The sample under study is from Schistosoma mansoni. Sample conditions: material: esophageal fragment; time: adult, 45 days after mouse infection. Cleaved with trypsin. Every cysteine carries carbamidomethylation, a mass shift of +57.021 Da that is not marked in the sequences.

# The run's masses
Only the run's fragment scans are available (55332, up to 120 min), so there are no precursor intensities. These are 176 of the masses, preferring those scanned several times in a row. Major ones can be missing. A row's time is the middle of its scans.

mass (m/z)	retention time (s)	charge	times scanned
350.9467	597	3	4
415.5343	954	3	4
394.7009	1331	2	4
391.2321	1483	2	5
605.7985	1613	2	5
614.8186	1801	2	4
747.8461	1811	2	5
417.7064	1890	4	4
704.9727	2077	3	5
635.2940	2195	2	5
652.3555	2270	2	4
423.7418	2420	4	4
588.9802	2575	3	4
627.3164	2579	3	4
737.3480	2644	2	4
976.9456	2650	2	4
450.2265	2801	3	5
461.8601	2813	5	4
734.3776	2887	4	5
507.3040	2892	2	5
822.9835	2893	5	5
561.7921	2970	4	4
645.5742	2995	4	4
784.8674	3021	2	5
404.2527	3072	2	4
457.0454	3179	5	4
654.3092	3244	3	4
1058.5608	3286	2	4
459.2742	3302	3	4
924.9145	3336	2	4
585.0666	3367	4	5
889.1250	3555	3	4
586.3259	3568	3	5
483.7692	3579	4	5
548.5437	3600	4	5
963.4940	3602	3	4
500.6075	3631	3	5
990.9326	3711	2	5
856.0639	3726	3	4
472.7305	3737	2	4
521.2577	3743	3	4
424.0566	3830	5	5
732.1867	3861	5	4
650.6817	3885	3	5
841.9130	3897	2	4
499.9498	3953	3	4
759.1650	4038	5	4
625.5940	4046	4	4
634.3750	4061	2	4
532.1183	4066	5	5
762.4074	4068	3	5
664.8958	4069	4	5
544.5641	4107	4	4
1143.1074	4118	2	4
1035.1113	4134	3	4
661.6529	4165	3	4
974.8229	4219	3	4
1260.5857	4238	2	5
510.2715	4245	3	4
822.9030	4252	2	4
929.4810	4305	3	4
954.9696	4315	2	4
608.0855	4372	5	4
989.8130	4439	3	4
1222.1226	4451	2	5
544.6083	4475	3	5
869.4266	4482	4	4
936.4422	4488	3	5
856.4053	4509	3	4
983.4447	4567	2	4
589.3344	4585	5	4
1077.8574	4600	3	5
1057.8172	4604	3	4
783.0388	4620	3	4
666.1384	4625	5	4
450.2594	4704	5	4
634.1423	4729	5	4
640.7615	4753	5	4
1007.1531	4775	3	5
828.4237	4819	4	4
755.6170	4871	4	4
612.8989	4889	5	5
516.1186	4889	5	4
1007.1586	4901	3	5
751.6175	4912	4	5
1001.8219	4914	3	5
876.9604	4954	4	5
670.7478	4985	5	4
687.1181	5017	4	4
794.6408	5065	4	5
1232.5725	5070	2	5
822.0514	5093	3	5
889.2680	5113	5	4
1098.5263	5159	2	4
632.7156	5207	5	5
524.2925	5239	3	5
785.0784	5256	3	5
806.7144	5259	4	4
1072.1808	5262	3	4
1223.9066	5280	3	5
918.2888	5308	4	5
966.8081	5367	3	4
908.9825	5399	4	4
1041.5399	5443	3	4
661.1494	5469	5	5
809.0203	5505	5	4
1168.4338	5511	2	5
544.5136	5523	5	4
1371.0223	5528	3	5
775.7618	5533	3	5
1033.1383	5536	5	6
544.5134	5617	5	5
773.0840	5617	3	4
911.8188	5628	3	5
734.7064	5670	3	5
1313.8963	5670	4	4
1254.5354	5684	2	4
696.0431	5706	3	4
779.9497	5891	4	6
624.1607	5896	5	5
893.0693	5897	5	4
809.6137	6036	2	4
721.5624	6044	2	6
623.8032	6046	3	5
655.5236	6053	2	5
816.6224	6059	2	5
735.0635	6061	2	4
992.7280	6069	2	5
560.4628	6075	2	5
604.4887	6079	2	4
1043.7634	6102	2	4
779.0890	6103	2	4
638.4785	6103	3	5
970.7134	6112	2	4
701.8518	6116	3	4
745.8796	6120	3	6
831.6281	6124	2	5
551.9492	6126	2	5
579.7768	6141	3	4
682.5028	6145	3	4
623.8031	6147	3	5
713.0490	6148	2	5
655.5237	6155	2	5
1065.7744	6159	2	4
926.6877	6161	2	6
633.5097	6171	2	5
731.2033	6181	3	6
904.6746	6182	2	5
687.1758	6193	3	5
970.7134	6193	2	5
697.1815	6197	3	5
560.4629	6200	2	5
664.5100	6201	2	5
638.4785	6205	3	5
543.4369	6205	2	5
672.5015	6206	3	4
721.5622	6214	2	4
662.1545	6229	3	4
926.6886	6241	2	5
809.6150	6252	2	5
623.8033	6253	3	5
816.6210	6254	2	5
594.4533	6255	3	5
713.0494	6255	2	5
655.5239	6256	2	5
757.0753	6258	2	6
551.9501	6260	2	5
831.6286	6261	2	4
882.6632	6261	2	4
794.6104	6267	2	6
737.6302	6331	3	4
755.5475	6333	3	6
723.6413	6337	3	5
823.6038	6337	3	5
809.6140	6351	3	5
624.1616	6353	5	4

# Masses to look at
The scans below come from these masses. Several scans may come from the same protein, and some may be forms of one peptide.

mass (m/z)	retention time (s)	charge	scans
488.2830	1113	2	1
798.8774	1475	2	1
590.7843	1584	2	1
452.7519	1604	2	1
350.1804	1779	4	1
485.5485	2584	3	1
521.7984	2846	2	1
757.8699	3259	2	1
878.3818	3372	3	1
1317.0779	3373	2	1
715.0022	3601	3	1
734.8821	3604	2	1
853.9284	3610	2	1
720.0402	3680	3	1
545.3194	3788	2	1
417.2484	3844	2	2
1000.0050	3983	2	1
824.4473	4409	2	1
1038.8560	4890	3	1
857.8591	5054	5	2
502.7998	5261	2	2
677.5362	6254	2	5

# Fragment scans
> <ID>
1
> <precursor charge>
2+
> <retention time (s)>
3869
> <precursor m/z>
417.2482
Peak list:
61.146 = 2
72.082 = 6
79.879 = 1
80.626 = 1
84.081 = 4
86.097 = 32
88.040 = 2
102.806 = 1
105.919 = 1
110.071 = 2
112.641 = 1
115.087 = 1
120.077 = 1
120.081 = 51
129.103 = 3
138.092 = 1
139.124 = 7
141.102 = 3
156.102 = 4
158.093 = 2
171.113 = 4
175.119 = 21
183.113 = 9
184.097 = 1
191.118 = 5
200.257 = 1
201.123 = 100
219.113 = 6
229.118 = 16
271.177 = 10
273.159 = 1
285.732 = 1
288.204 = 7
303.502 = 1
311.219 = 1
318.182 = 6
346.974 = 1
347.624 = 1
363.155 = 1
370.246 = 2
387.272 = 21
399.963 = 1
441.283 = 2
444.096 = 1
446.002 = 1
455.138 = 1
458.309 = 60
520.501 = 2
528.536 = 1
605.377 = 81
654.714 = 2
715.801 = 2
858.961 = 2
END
Match: DLFAVLR, firm, 99%
Assigned peaks: 201.123 a2, 605.377 y5, 458.309 y4, 120.081 imm F, 86.097 imm L/I, 175.119 y1, 387.272 y3, 229.118 b2, 271.177 y2-NH3, 288.204 y2, 219.113 int. FA, 72.082 imm V, 318.182 int. FAV, 191.118 int. FA-CO, 171.113 int. AV, 441.283 y4-NH3, 370.246 y3-NH3, 88.040 a1, 158.093 y1-NH3

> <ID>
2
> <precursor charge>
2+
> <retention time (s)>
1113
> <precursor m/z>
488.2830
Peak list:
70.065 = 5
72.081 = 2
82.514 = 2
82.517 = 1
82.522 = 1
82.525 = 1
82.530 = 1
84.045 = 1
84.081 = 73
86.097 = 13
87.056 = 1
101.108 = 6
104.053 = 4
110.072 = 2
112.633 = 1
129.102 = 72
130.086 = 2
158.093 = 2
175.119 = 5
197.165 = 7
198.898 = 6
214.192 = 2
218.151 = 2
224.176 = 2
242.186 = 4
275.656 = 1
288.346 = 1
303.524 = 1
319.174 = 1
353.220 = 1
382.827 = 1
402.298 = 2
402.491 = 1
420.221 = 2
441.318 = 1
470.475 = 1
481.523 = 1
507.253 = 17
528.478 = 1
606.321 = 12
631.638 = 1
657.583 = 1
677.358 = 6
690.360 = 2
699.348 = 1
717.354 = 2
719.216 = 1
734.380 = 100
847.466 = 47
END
Match: KLGAVSTSGR, firm, 99%
Assigned peaks: 734.380 y8, 84.081 imm K-NH3, 847.466 y9, 507.253 y5, 86.097 imm L/I, 606.321 y6, 101.108 a1, 677.358 y7, 175.119 y1, 242.186 b2, 717.354 y8-NH3, 224.176 b2-H2O, 158.093 y1-NH3, 420.221 y4, 72.081 imm V, 214.192 a2, 353.220 b4-NH3, 319.174 y3

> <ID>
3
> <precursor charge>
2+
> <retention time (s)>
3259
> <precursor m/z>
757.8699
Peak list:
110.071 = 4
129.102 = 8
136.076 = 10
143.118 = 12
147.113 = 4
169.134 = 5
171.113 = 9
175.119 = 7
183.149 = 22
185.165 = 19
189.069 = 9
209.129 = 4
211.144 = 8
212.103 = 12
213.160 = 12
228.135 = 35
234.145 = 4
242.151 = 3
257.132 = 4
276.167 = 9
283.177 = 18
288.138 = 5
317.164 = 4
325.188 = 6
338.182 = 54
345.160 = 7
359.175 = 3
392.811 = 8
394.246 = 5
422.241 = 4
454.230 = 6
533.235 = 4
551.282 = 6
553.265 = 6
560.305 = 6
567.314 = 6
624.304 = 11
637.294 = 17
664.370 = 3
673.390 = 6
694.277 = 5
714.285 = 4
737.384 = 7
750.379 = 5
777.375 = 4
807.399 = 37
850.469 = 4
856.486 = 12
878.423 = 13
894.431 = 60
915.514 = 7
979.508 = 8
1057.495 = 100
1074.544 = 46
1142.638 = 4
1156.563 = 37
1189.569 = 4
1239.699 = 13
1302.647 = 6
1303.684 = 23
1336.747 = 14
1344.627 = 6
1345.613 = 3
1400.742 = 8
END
Match: GIGMVYSGLSPDYR, firm, 99%
Assigned peaks: 1057.495 y9, 894.431 y8, 338.182 y2, 1156.563 y10, 807.399 y7, 228.135 b3, 637.294 y5, 143.118 a2, 136.076 imm Y, 171.113 b2, 189.069 int. GM, 175.119 y1, 1344.627 y12, 750.379 y6, 288.138 int. GMV, 533.235 y4-NH3, 359.175 b4
Likely interfering peptide: LPPNIEIIAATM(ox)SK/2 at m/z 757.42, with 147.113 y1, 211.144 b2, 234.145 y2, 422.241 b4, 553.265 y5, 624.304 y6, 664.370 b6, 737.384 y7, 850.469 y8, 979.508 y9, 1400.742 y13

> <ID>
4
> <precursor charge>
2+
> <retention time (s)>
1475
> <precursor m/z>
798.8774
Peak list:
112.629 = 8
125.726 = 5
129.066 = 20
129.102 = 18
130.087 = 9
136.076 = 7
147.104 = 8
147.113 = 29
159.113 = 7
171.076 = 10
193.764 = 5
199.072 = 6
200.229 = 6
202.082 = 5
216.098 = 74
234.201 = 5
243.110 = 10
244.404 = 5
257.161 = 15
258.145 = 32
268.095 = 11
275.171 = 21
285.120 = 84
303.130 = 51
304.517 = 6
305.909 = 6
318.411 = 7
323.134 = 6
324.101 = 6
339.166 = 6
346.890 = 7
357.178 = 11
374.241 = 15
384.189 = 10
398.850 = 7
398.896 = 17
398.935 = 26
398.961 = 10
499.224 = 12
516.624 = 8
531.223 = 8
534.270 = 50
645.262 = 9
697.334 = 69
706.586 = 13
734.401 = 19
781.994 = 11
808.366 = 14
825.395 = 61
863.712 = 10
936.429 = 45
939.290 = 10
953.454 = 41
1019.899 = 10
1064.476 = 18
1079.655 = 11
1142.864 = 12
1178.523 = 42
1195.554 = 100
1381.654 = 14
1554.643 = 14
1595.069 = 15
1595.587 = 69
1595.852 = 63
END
Match: TNSVNQQQYCVQK, firm, 99%
Assigned peaks: 1195.554 y9, 285.120 b3-H2O, 216.098 b2, 697.334 y5, 825.395 y6, 303.130 b3, 534.270 y4, 936.429 y7-NH3, 1178.523 y9-NH3, 953.454 y7, 258.145 y2-NH3, 147.113 y1, 275.171 y2, 129.102 y1-H2O, 1064.476 y8-NH3, 257.161 y2-H2O, 374.241 y3, 1381.654 y11, 808.366 y6-NH3, 499.224 int. NQQQ, 243.110 int. NQ, 384.189 b4-H2O, 130.087 y1-NH3, 136.076 imm Y, 324.101 int. YC, 199.072 b2-NH3, 202.082 int. NS

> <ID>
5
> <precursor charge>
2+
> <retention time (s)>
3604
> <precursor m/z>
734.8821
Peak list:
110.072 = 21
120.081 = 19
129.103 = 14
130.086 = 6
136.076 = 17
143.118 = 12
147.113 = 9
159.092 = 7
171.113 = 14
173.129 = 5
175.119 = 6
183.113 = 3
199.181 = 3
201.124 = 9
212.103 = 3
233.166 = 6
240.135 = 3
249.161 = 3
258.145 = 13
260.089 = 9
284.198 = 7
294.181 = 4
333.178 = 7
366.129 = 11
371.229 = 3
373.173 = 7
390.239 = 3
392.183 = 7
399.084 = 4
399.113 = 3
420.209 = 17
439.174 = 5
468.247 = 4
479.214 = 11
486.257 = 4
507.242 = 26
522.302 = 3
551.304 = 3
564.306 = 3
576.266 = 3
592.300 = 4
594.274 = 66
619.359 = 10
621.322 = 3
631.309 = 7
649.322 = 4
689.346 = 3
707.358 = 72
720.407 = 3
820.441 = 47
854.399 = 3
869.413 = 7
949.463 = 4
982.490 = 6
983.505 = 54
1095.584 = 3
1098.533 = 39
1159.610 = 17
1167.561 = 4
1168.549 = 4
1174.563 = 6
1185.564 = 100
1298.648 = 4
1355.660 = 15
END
Match: LGISDYLLSSSGEK, firm, 99%
Assigned peaks: 1185.564 y11, 707.358 y7, 594.274 y6, 983.505 y9, 820.441 y8, 1098.533 y10, 507.242 y5, 420.209 y4, 136.076 imm Y, 1355.660 y13, 129.103 y1-H2O, 171.113 b2, 258.145 y2-H2O, 143.118 a2, 479.214 int. ISDY, 366.129 int. SDY, 201.124 int. IS, 147.113 y1, 333.178 y3, 631.309 b6-H2O, 373.173 int. GISD, 284.198 b3, 392.183 int. DYL, 130.086 y1-NH3, 173.129 int. IS-CO, 486.257 b5, 1167.561 y11-H2O, 649.322 b6, 1168.549 y11-NH3, 468.247 b5-H2O, 1298.648 y12, 689.346 y7-H2O, 371.229 b4, 183.113 int. IS-H2O, 576.266 y6-H2O, 621.322 a6, 390.239 int. YLL

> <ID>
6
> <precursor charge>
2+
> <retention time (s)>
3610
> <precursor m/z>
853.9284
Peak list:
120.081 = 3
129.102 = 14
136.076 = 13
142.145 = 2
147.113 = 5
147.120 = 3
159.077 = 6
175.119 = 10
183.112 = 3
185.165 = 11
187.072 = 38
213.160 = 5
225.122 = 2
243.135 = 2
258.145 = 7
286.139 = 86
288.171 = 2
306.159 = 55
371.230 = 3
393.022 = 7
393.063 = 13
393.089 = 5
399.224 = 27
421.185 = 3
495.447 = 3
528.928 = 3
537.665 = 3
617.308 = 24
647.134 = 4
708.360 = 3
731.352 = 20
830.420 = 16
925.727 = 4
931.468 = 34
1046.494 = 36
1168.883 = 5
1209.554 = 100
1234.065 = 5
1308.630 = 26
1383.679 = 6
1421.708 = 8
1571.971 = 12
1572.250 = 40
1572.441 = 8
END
Match: DAVIVYDTVNPVDMR, firm, 99%
Assigned peaks: 1209.554 y10, 286.139 b3, 306.159 y2, 187.072 b2, 1046.494 y9, 931.468 y8, 399.224 b4, 1308.630 y11, 617.308 y5, 731.352 y6, 830.420 y7, 136.076 imm Y, 185.165 int. VI-CO, 175.119 y1, 1421.708 y12, 258.145 a3, 159.077 a2, 1383.679 b13-H2O, 213.160 int. VI, 371.230 a4, 421.185 y3

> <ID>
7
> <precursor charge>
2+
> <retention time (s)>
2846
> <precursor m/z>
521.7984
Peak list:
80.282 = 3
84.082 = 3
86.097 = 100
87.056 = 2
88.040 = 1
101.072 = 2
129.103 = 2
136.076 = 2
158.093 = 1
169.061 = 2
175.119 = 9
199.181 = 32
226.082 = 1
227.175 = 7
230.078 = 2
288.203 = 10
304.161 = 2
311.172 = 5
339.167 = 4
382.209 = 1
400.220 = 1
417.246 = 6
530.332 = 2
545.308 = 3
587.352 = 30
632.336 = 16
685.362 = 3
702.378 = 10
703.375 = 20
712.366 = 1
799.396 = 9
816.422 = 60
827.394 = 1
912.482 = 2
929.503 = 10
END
Match: LLNDGLELR, firm, 99%
Assigned peaks: 86.097 imm L/I, 816.422 y7, 199.181 a2, 587.352 y5, 929.503 y8, 288.203 y2, 702.378 y6, 799.396 y7-NH3, 175.119 y1, 227.175 b2, 417.246 y3, 530.332 y4, 87.056 imm N, 912.482 y8-NH3, 230.078 int. ND, 158.093 y1-NH3, 400.220 y3-NH3, 88.040 imm D

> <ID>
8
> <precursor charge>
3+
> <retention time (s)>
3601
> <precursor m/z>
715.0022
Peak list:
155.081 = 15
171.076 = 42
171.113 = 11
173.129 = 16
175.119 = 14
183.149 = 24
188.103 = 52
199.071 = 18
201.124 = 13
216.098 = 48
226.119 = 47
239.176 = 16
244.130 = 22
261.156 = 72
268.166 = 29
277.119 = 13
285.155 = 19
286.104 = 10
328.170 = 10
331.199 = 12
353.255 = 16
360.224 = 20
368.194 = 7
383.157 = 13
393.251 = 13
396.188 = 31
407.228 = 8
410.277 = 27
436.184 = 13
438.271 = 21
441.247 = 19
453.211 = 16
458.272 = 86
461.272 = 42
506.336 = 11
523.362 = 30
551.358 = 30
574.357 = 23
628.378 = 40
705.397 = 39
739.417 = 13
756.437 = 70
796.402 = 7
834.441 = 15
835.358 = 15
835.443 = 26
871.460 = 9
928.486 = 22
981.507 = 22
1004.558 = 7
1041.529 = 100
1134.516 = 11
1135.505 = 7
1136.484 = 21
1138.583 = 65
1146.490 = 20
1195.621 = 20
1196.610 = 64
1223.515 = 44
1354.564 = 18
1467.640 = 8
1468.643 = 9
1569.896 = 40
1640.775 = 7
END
Match: NTSSDGDRESLFEMLTVNK, good, 90%
Assigned peaks: 261.156 y2, 188.103 a2, 216.098 b2, 461.272 y4, 705.397 y6, 574.357 y5, 981.507 y8, 244.130 y2-NH3, 360.224 y3, 199.071 b2-NH3, 834.441 y7, 286.104 b3-NH3

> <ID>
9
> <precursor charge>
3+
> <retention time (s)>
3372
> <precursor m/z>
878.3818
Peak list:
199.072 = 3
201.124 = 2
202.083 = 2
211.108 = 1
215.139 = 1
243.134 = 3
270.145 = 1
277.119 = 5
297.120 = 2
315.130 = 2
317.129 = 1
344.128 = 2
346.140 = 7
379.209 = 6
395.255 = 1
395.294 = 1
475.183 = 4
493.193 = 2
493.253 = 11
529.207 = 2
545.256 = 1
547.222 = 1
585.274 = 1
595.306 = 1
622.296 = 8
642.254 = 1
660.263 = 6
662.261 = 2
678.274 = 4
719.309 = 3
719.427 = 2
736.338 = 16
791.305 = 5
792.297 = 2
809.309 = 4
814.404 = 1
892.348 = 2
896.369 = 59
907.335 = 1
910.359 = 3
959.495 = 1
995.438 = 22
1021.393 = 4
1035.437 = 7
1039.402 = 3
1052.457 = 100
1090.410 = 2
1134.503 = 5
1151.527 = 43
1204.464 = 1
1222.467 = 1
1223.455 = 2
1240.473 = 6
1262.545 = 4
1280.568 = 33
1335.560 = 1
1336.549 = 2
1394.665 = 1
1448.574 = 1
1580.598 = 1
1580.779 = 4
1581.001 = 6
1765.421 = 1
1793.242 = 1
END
Match: ESFEGQMTESNIEVGVCNENGFR, firm, 99%
Assigned peaks: 1052.457 y9, 896.369 y7, 1151.527 y10, 1280.568 y11, 995.438 y8, 736.338 y6, 493.253 y4, 622.296 y5, 1035.437 y9-NH3, 346.140 b3-H2O, 660.263 b6-H2O, 1240.473 b11, 379.209 y3, 277.119 int. FE, 791.305 b7-H2O, 1134.503 y10-NH3, 809.309 b7, 475.183 b4-H2O, 678.274 b6, 1021.393 b9-H2O, 243.134 int. IE, 910.359 b8, 1039.402 b9, 199.072 b2-H2O, 719.309 y6-NH3, 202.083 int. SN, 1223.455 b11-NH3, 297.120 int. EGQ-H2O, 315.130 int. EGQ, 493.193 b4, 892.348 b8-H2O, 1336.549 b12-NH3, 1222.467 b11-H2O, 1335.560 b12-H2O, 317.129 int. GQM, 215.139 int. IE-CO

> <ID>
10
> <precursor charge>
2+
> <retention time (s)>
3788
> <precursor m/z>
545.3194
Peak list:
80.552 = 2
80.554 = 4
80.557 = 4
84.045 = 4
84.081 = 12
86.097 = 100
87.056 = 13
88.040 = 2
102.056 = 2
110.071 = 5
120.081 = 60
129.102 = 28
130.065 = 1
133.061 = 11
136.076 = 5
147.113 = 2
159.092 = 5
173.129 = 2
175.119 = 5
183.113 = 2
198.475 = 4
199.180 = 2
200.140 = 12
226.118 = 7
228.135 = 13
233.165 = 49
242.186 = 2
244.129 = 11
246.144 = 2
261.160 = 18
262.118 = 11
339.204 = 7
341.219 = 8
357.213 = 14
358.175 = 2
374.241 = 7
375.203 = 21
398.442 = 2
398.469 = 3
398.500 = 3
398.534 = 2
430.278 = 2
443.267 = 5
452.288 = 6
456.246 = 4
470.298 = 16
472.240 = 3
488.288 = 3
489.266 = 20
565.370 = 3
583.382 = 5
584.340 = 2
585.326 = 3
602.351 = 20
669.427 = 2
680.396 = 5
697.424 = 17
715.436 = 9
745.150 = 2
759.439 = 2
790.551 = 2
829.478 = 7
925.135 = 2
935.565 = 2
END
Match: LFNLIDKLN, firm, 99%
Assigned peaks: 86.097 imm L/I, 120.081 imm F, 233.165 a2, 375.203 b3, 489.266 y4, 602.351 y5, 261.160 b2, 697.424 y6-H2O, 470.298 int. LIDK, 357.213 y3-NH3, 228.135 y2-H2O, 87.056 imm N, 84.081 imm K-NH3, 262.118 int. FN, 244.129 int. DK, 133.061 y1, 715.436 y6, 341.219 int. NLI, 374.241 y3, 829.478 y7, 456.246 int. NLID, 585.326 y5-NH3, 472.240 y4-NH3, 488.288 b4, 88.040 imm D, 584.340 b5-NH3, 246.144 y2, 242.186 int. KL, 358.175 b3-NH3

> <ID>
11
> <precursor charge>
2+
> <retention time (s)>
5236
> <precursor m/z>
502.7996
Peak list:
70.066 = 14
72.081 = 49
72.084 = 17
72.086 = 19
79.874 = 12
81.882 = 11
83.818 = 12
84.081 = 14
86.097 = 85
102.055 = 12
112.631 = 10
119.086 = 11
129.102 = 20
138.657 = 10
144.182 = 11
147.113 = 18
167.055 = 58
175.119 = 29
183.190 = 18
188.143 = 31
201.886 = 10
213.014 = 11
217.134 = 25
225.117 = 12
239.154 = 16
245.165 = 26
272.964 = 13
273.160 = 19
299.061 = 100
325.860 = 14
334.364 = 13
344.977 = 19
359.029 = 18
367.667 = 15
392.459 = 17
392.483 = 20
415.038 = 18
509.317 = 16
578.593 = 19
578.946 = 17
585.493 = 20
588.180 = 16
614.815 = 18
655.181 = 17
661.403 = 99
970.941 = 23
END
Match: no confident match

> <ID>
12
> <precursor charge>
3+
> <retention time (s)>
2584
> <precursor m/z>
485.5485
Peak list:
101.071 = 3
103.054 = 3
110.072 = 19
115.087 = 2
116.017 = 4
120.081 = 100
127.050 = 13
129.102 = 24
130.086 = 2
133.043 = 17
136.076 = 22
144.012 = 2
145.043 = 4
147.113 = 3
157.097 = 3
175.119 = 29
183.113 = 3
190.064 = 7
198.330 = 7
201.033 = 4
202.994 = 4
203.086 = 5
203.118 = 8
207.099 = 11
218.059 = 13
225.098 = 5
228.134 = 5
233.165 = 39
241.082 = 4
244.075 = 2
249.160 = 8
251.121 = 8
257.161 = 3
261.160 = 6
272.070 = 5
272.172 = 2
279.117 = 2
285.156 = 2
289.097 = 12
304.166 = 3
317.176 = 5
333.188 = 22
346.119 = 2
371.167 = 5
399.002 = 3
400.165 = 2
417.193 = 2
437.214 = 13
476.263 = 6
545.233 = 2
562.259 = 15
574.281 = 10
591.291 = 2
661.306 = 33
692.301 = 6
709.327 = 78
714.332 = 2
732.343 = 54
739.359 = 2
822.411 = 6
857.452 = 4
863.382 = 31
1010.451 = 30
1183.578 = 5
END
Match: CGAGVFMASHFDR, firm, 99%
Assigned peaks: 120.081 imm F, 732.343 y6, 661.306 y5, 863.382 y7, 1010.451 y8, 175.119 y1, 129.102 int. GV-CO, 110.072 imm H, 133.043 a1, 437.214 y3, 218.059 b2, 289.097 b3, 251.121 int. FM-CO, 190.064 a2, 203.086 int. MA, 225.098 int. SH, 228.134 int. AGV, 157.097 int. GV, 304.166 int. GVF, 400.165 int. HFD, 285.156 int. GAGV, 346.119 b4, 714.332 y6-H2O, 279.117 int. FM

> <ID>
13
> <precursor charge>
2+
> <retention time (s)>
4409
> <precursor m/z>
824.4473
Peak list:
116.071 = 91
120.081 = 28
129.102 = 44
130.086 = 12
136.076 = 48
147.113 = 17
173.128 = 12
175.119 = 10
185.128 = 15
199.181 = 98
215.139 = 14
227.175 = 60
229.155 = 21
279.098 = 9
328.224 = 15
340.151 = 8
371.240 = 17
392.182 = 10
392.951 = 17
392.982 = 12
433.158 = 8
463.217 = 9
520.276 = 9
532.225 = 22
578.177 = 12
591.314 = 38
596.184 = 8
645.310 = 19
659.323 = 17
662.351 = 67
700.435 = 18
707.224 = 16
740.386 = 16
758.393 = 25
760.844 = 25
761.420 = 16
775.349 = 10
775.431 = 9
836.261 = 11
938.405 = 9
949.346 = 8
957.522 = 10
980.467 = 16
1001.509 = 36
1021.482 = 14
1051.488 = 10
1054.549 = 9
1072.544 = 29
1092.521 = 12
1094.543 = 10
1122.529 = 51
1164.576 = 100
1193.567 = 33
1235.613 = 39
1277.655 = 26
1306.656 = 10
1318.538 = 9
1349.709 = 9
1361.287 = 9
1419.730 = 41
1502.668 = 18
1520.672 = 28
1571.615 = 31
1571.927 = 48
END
Match: ILTSDEVKDYLAAIP, firm, 99%
Assigned peaks: 1164.576 b10, 199.181 a2, 116.071 y1, 227.175 b2, 136.076 imm Y, 1419.730 b13, 1001.509 b9, 1277.655 b11, 758.393 b7, 229.155 y2, 659.323 b6, 740.386 b7-H2O, 328.224 b3, 392.182 int. DYL, 520.276 int. KDYL, 463.217 int. DYLA, 433.158 int. TSDE

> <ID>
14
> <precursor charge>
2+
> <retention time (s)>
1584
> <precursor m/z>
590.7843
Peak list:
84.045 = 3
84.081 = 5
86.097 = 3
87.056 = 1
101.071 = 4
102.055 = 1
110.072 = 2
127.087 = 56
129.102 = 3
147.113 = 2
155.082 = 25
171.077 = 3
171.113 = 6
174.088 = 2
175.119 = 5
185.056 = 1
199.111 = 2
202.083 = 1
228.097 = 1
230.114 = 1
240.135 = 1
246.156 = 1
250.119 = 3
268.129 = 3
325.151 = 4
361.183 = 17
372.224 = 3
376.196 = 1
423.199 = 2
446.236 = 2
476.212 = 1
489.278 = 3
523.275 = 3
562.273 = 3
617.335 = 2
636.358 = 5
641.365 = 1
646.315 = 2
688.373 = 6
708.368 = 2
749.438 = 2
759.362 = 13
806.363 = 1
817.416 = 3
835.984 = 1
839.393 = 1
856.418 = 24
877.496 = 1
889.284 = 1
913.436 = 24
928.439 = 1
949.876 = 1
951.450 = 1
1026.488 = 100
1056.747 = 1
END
Match: QTQDYVAEAR, good, 90%
Assigned peaks: 175.119 y1, 101.071 a1, 84.045 imm E-H2O, 708.368 y6, 446.236 y4, 246.156 y2, 102.055 imm E, 951.450 y8, 806.363 b7, 230.114 b2
Likely interfering peptide: KQAALEANQEAQLNSR/3 at m/z 590.98, with 376.196 y3, 489.278 y4, 617.335 y5, 641.365 b6, 688.373 y6, 817.416 y7

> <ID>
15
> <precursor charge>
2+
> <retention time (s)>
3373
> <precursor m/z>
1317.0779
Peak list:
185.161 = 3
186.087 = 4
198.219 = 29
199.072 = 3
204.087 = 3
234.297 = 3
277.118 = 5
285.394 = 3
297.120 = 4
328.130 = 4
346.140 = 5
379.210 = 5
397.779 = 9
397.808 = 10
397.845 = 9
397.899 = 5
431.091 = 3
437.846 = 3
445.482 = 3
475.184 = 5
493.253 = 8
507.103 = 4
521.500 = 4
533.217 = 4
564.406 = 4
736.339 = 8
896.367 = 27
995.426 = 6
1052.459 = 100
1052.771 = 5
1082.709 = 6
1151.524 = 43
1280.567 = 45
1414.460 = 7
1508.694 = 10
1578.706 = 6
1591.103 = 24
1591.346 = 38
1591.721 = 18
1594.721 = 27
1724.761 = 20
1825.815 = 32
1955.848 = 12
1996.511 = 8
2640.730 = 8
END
The same neutral mass as scan 9, at another charge and at about the same time. Recurring here: scan 9's y3, y4, y6, y7, y8, y9, y10 and y11.
Match: ESFEGQMTESNIEVGVCNENGFR, good, 90%
Assigned peaks: 1052.459 y9, 1280.567 y11, 1151.524 y10, 896.367 y7, 1594.721 y14, 1955.848 y17, 493.253 y4, 736.339 y6, 995.426 y8, 346.140 b3-H2O, 475.184 b4-H2O, 379.210 y3, 277.118 int. FE, 186.087 int. GQ, 199.072 b2-H2O

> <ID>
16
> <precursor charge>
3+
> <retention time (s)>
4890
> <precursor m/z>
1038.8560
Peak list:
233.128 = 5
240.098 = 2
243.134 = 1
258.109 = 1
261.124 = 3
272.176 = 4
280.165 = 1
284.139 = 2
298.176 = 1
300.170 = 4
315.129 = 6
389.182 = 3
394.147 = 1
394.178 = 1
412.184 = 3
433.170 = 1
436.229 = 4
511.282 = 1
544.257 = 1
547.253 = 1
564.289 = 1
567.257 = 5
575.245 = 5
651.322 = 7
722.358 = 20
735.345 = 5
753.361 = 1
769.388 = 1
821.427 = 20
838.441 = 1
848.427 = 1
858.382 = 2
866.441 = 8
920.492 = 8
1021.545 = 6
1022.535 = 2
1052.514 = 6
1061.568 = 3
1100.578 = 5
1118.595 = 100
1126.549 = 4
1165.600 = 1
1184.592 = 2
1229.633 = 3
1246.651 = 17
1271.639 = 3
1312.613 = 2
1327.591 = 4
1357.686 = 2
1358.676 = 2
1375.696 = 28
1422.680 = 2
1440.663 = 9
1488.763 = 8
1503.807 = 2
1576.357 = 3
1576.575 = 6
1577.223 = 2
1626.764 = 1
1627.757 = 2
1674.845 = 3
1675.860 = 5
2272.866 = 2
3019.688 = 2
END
Match: ADQPYPWGPESVIWIEQPTVVASQGFGR, good, 90%
Assigned peaks: 1118.595 y11, 1375.696 y13, 821.427 y8, 722.358 y7, 1246.651 y12, 1440.663 b13, 920.492 y9, 1488.763 y14, 651.322 y6, 1021.545 y10, 315.129 b3, 567.257 int. PWGPE, 1675.860 y15 M+1, 1100.578 y20^2, 575.245 b5, 233.128 int. PY-CO, 272.176 int. IW-CO, 300.170 int. IW, 436.229 y4, 1327.591 b12, 1674.845 y15, 412.184 b4, 1229.633 y12-NH3, 261.124 int. PY, 389.182 int. QPY, 1422.680 b13-H2O, 1358.676 y13-NH3, 240.098 int. EQ-H2O, 858.382 b7, 284.139 int. PW, 1357.686 y13-H2O, 1627.757 b14 M+1, 564.289 y5, 298.176 int. PTV, 547.253 a5, 511.282 y10^2, 1626.764 b14, 280.165 int. PTV-H2O, 544.257 int. PYPW, 258.109 int. EQ, 243.134 int. IE, 394.178 b4-H2O

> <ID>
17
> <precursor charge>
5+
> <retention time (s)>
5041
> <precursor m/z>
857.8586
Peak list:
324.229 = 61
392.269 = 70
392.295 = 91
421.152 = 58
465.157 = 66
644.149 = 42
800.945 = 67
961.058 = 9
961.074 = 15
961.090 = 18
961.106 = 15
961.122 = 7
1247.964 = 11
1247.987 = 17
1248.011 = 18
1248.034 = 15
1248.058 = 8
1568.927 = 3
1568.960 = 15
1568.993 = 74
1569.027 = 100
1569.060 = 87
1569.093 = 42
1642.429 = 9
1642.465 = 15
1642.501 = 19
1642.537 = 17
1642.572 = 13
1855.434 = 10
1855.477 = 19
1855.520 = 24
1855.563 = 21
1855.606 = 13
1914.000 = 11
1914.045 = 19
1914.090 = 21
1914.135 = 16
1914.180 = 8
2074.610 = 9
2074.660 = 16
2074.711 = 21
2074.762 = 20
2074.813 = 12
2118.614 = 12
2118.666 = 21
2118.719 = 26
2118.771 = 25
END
Match: unknown

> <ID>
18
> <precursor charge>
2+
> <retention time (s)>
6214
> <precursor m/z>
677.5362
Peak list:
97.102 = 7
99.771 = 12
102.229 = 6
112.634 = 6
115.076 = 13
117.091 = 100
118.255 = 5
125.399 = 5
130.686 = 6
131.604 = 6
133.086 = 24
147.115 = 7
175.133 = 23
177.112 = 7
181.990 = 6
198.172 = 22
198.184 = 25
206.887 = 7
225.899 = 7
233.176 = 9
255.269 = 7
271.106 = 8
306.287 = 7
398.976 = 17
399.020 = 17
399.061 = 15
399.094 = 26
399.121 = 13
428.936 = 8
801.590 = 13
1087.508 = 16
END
Match: not identified

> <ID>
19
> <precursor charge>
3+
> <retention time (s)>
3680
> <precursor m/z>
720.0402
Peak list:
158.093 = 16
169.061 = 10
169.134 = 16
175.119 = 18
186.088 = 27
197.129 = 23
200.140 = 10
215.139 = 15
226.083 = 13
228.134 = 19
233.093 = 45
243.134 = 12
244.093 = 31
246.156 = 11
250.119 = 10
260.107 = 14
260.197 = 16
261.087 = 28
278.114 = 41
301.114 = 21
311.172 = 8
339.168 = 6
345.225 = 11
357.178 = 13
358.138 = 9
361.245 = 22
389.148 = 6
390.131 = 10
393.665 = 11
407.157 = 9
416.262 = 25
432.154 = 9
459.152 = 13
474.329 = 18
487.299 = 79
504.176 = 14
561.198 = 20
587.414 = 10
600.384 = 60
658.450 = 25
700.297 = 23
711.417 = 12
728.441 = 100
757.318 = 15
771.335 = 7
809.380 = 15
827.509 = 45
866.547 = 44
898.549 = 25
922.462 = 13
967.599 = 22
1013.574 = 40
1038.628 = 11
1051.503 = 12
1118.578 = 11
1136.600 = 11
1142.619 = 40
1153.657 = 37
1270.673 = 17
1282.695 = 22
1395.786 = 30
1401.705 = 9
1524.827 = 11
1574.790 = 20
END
Match: YNENLELEDATHAAILTLK, firm, 99%
Assigned peaks: 866.547 y8, 278.114 b2, 1153.657 y11, 1395.786 y13, 261.087 b2-NH3, 658.450 y6, 1282.695 y12, 967.599 y9, 361.245 y3, 474.329 y4, 260.197 y2, 260.107 b2-H2O, 504.176 b4-NH3, 357.178 int. ENL, 1038.628 y10, 1524.827 y14, 587.414 y5, 390.131 b3-NH3, 250.119 a2, 407.157 b3, 358.138 int. NEN, 389.148 b3-H2O, 339.168 int. ENL-H2O

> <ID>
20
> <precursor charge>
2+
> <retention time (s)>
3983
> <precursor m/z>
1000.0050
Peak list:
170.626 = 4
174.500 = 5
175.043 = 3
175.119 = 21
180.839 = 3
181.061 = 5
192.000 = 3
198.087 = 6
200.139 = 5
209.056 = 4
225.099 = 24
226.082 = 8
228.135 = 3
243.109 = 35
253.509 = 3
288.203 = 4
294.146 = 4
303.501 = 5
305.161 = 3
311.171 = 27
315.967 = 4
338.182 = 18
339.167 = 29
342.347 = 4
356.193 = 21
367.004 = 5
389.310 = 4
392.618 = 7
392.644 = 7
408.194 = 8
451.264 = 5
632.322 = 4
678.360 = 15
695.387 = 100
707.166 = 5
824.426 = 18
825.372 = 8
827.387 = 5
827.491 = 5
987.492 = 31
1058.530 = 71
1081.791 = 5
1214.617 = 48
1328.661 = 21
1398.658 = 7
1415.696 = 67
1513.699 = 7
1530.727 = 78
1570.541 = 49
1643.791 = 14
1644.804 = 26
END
Match: QNILDSNGVAYEPFYIR, firm, 99%
Assigned peaks: 695.387 y5, 1530.727 y13, 1058.530 y8, 1415.696 y12, 1214.617 y10, 243.109 b2, 987.492 y7, 339.167 b3-NH3, 225.099 b2-H2O, 175.119 y1, 1328.661 y11, 356.193 b3, 824.426 y6, 338.182 b3-H2O, 678.360 y5-NH3, 408.194 int. PFY, 825.372 b8-NH3, 226.082 b2-NH3, 1398.658 y12-NH3, 1513.699 y13-NH3, 200.139 int. NI-CO, 451.264 y3, 288.203 y2, 228.135 int. NI

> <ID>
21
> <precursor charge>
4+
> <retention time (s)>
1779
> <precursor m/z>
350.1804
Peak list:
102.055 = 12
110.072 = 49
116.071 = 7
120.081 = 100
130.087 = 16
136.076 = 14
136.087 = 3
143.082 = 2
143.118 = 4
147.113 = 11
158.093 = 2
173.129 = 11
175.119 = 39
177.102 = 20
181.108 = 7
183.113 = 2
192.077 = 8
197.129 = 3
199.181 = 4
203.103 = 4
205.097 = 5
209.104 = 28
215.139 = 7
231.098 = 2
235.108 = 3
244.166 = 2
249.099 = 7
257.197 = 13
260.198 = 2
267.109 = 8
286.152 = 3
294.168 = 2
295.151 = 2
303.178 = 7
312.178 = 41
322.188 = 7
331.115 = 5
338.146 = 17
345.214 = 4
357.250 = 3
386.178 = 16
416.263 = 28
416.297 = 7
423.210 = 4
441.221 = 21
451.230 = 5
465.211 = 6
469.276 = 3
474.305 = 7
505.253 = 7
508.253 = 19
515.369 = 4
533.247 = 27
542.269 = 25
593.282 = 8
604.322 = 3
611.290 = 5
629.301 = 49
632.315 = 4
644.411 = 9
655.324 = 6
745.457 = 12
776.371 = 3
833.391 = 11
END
Match: LAHELGFSTEHR at M+1, firm, 99%
Assigned peaks: 120.081 imm F, 629.301 y5, 110.072 imm H, 312.178 y2, 175.119 y1, 209.104 int. AH, 542.269 y4, 441.221 y3, 177.102 int. GF-CO, 338.146 int. AHE, 102.055 imm E, 833.391 y7, 267.109 int. HE, 249.099 int. HE-H2O, 322.188 b3, 181.108 int. AH-CO, 611.290 y5-H2O, 205.097 int. GF, 451.230 b4, 203.103 int. TE-CO, 423.210 y3-H2O, 235.108 int. FS, 776.371 y6, 231.098 int. TE, 295.151 y2-NH3, 158.093 y1-NH3, 294.168 y2-H2O

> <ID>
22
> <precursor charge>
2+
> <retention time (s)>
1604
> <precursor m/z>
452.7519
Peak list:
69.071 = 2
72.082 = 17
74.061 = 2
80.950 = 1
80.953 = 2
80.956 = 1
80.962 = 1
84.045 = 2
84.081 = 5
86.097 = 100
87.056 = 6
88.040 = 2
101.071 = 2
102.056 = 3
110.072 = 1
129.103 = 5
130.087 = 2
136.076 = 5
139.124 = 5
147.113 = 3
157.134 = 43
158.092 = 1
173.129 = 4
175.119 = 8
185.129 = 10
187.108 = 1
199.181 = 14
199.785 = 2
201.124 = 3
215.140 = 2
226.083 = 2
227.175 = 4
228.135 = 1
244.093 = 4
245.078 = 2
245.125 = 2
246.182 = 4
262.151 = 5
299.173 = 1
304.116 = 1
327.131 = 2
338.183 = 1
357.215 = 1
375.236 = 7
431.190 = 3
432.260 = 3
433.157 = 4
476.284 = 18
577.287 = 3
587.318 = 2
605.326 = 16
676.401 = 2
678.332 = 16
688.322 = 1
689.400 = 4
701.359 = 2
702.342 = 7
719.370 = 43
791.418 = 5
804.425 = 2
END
Match: ALNETLSR at M+1, good, 90%; ILTSDEVK, speculative, 5%
Different peptides fit this precursor.
Assigned peaks (best match): 86.097 imm L/I, 719.370 y6, 157.134 a2, 476.284 y4, 605.326 y5, 185.129 b2, 175.119 y1, 702.342 y6-NH3, 375.236 y3, 87.056 imm N, 262.151 y2, 173.129 int. LS-CO, 244.093 int. NE, 201.124 int. LS, 102.056 imm E, 84.045 imm E-H2O, 215.140 int. TL, 587.318 y5-H2O, 701.359 y6-H2O, 74.061 imm T, 226.083 int. NE-H2O, 245.125 y2-NH3, 228.135 int. LN, 299.173 b3, 158.092 y1-NH3

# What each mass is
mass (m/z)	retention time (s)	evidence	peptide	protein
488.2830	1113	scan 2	KLGAVSTSGR	Fascin, putative (C4QKQ7)
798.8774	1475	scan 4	TNSVNQQQYCVQK	XPG_I_2 domain-containing protein (A0A3Q0KCM9)
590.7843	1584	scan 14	QTQDYVAEAR	Syntaxin, putative (A0A3Q0KTV4)
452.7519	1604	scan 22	ALNETLSR at M+1	Short chain dehydrogenase,putative (A0A3Q0KIE2)
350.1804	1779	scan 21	LAHELGFSTEHR at M+1	XPG_I_2 domain-containing protein (A0A3Q0KCM9)
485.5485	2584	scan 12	CGAGVFMASHFDR	Ubiquitin-ribosomal protein eS31 fusion protein (A0A146MG63)
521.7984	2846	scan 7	LLNDGLELR	Fascin, putative (C4QKQ7)
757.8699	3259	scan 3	GIGMVYSGLSPDYR	Proteasome subunit alpha type (A0A3Q0KH81)
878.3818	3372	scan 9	ESFEGQMTESNIEVGVCNENGFR	Proteasome subunit alpha type (A0A3Q0KH81)
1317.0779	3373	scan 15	ESFEGQMTESNIEVGVCNENGFR	Proteasome subunit alpha type (A0A3Q0KH81)
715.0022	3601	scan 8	NTSSDGDRESLFEMLTVNK	Fascin, putative (C4QKQ7)
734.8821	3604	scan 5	LGISDYLLSSSGEK	XPG_I_2 domain-containing protein (A0A3Q0KCM9)
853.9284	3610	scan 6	DAVIVYDTVNPVDMR	ER membrane protein complex subunit 2 (A0A3Q0KTC8)
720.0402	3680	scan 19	YNENLELEDATHAAILTLK	Proteasome subunit alpha type (A0A3Q0KH81)
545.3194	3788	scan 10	LFNLIDKLN	XPG_I_2 domain-containing protein (A0A3Q0KCM9)
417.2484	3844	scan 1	DLFAVLR	Syntaxin, putative (A0A3Q0KTV4)
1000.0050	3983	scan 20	QNILDSNGVAYEPFYIR	Fascin, putative (C4QKQ7)
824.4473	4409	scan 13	ILTSDEVKDYLAAIP	Proteasome subunit alpha type (A0A3Q0KH81)
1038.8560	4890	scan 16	ADQPYPWGPESVIWIEQPTVVASQGFGR	Fascin, putative (C4QKQ7)
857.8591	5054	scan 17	unlabelled	-
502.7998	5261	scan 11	unlabelled	-
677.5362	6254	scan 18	unlabelled	-

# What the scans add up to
- Scans 1 and 14: 2 peptides of Syntaxin, putative (A0A3Q0KTV4). These scans cover residues 4-10 and 242-251 of its 294 residues.
- Scans 2, 7, 8, 16 and 20: 5 peptides of Fascin, putative (C4QKQ7). These scans cover residues 154-190, 403-421, 445-454 and 494-510 of its 618 residues.
- Scans 3, 9, 13, 15 and 19: 4 peptides of Proteasome subunit alpha type (A0A3Q0KH81). These scans cover residues 70-83 and 179-235 of its 235 residues.
- Scans 4, 5, 10 and 21: 4 peptides of XPG_I_2 domain-containing protein (A0A3Q0KCM9). These scans cover residues 310-335, 697-709 and 714-722 of its 722 residues.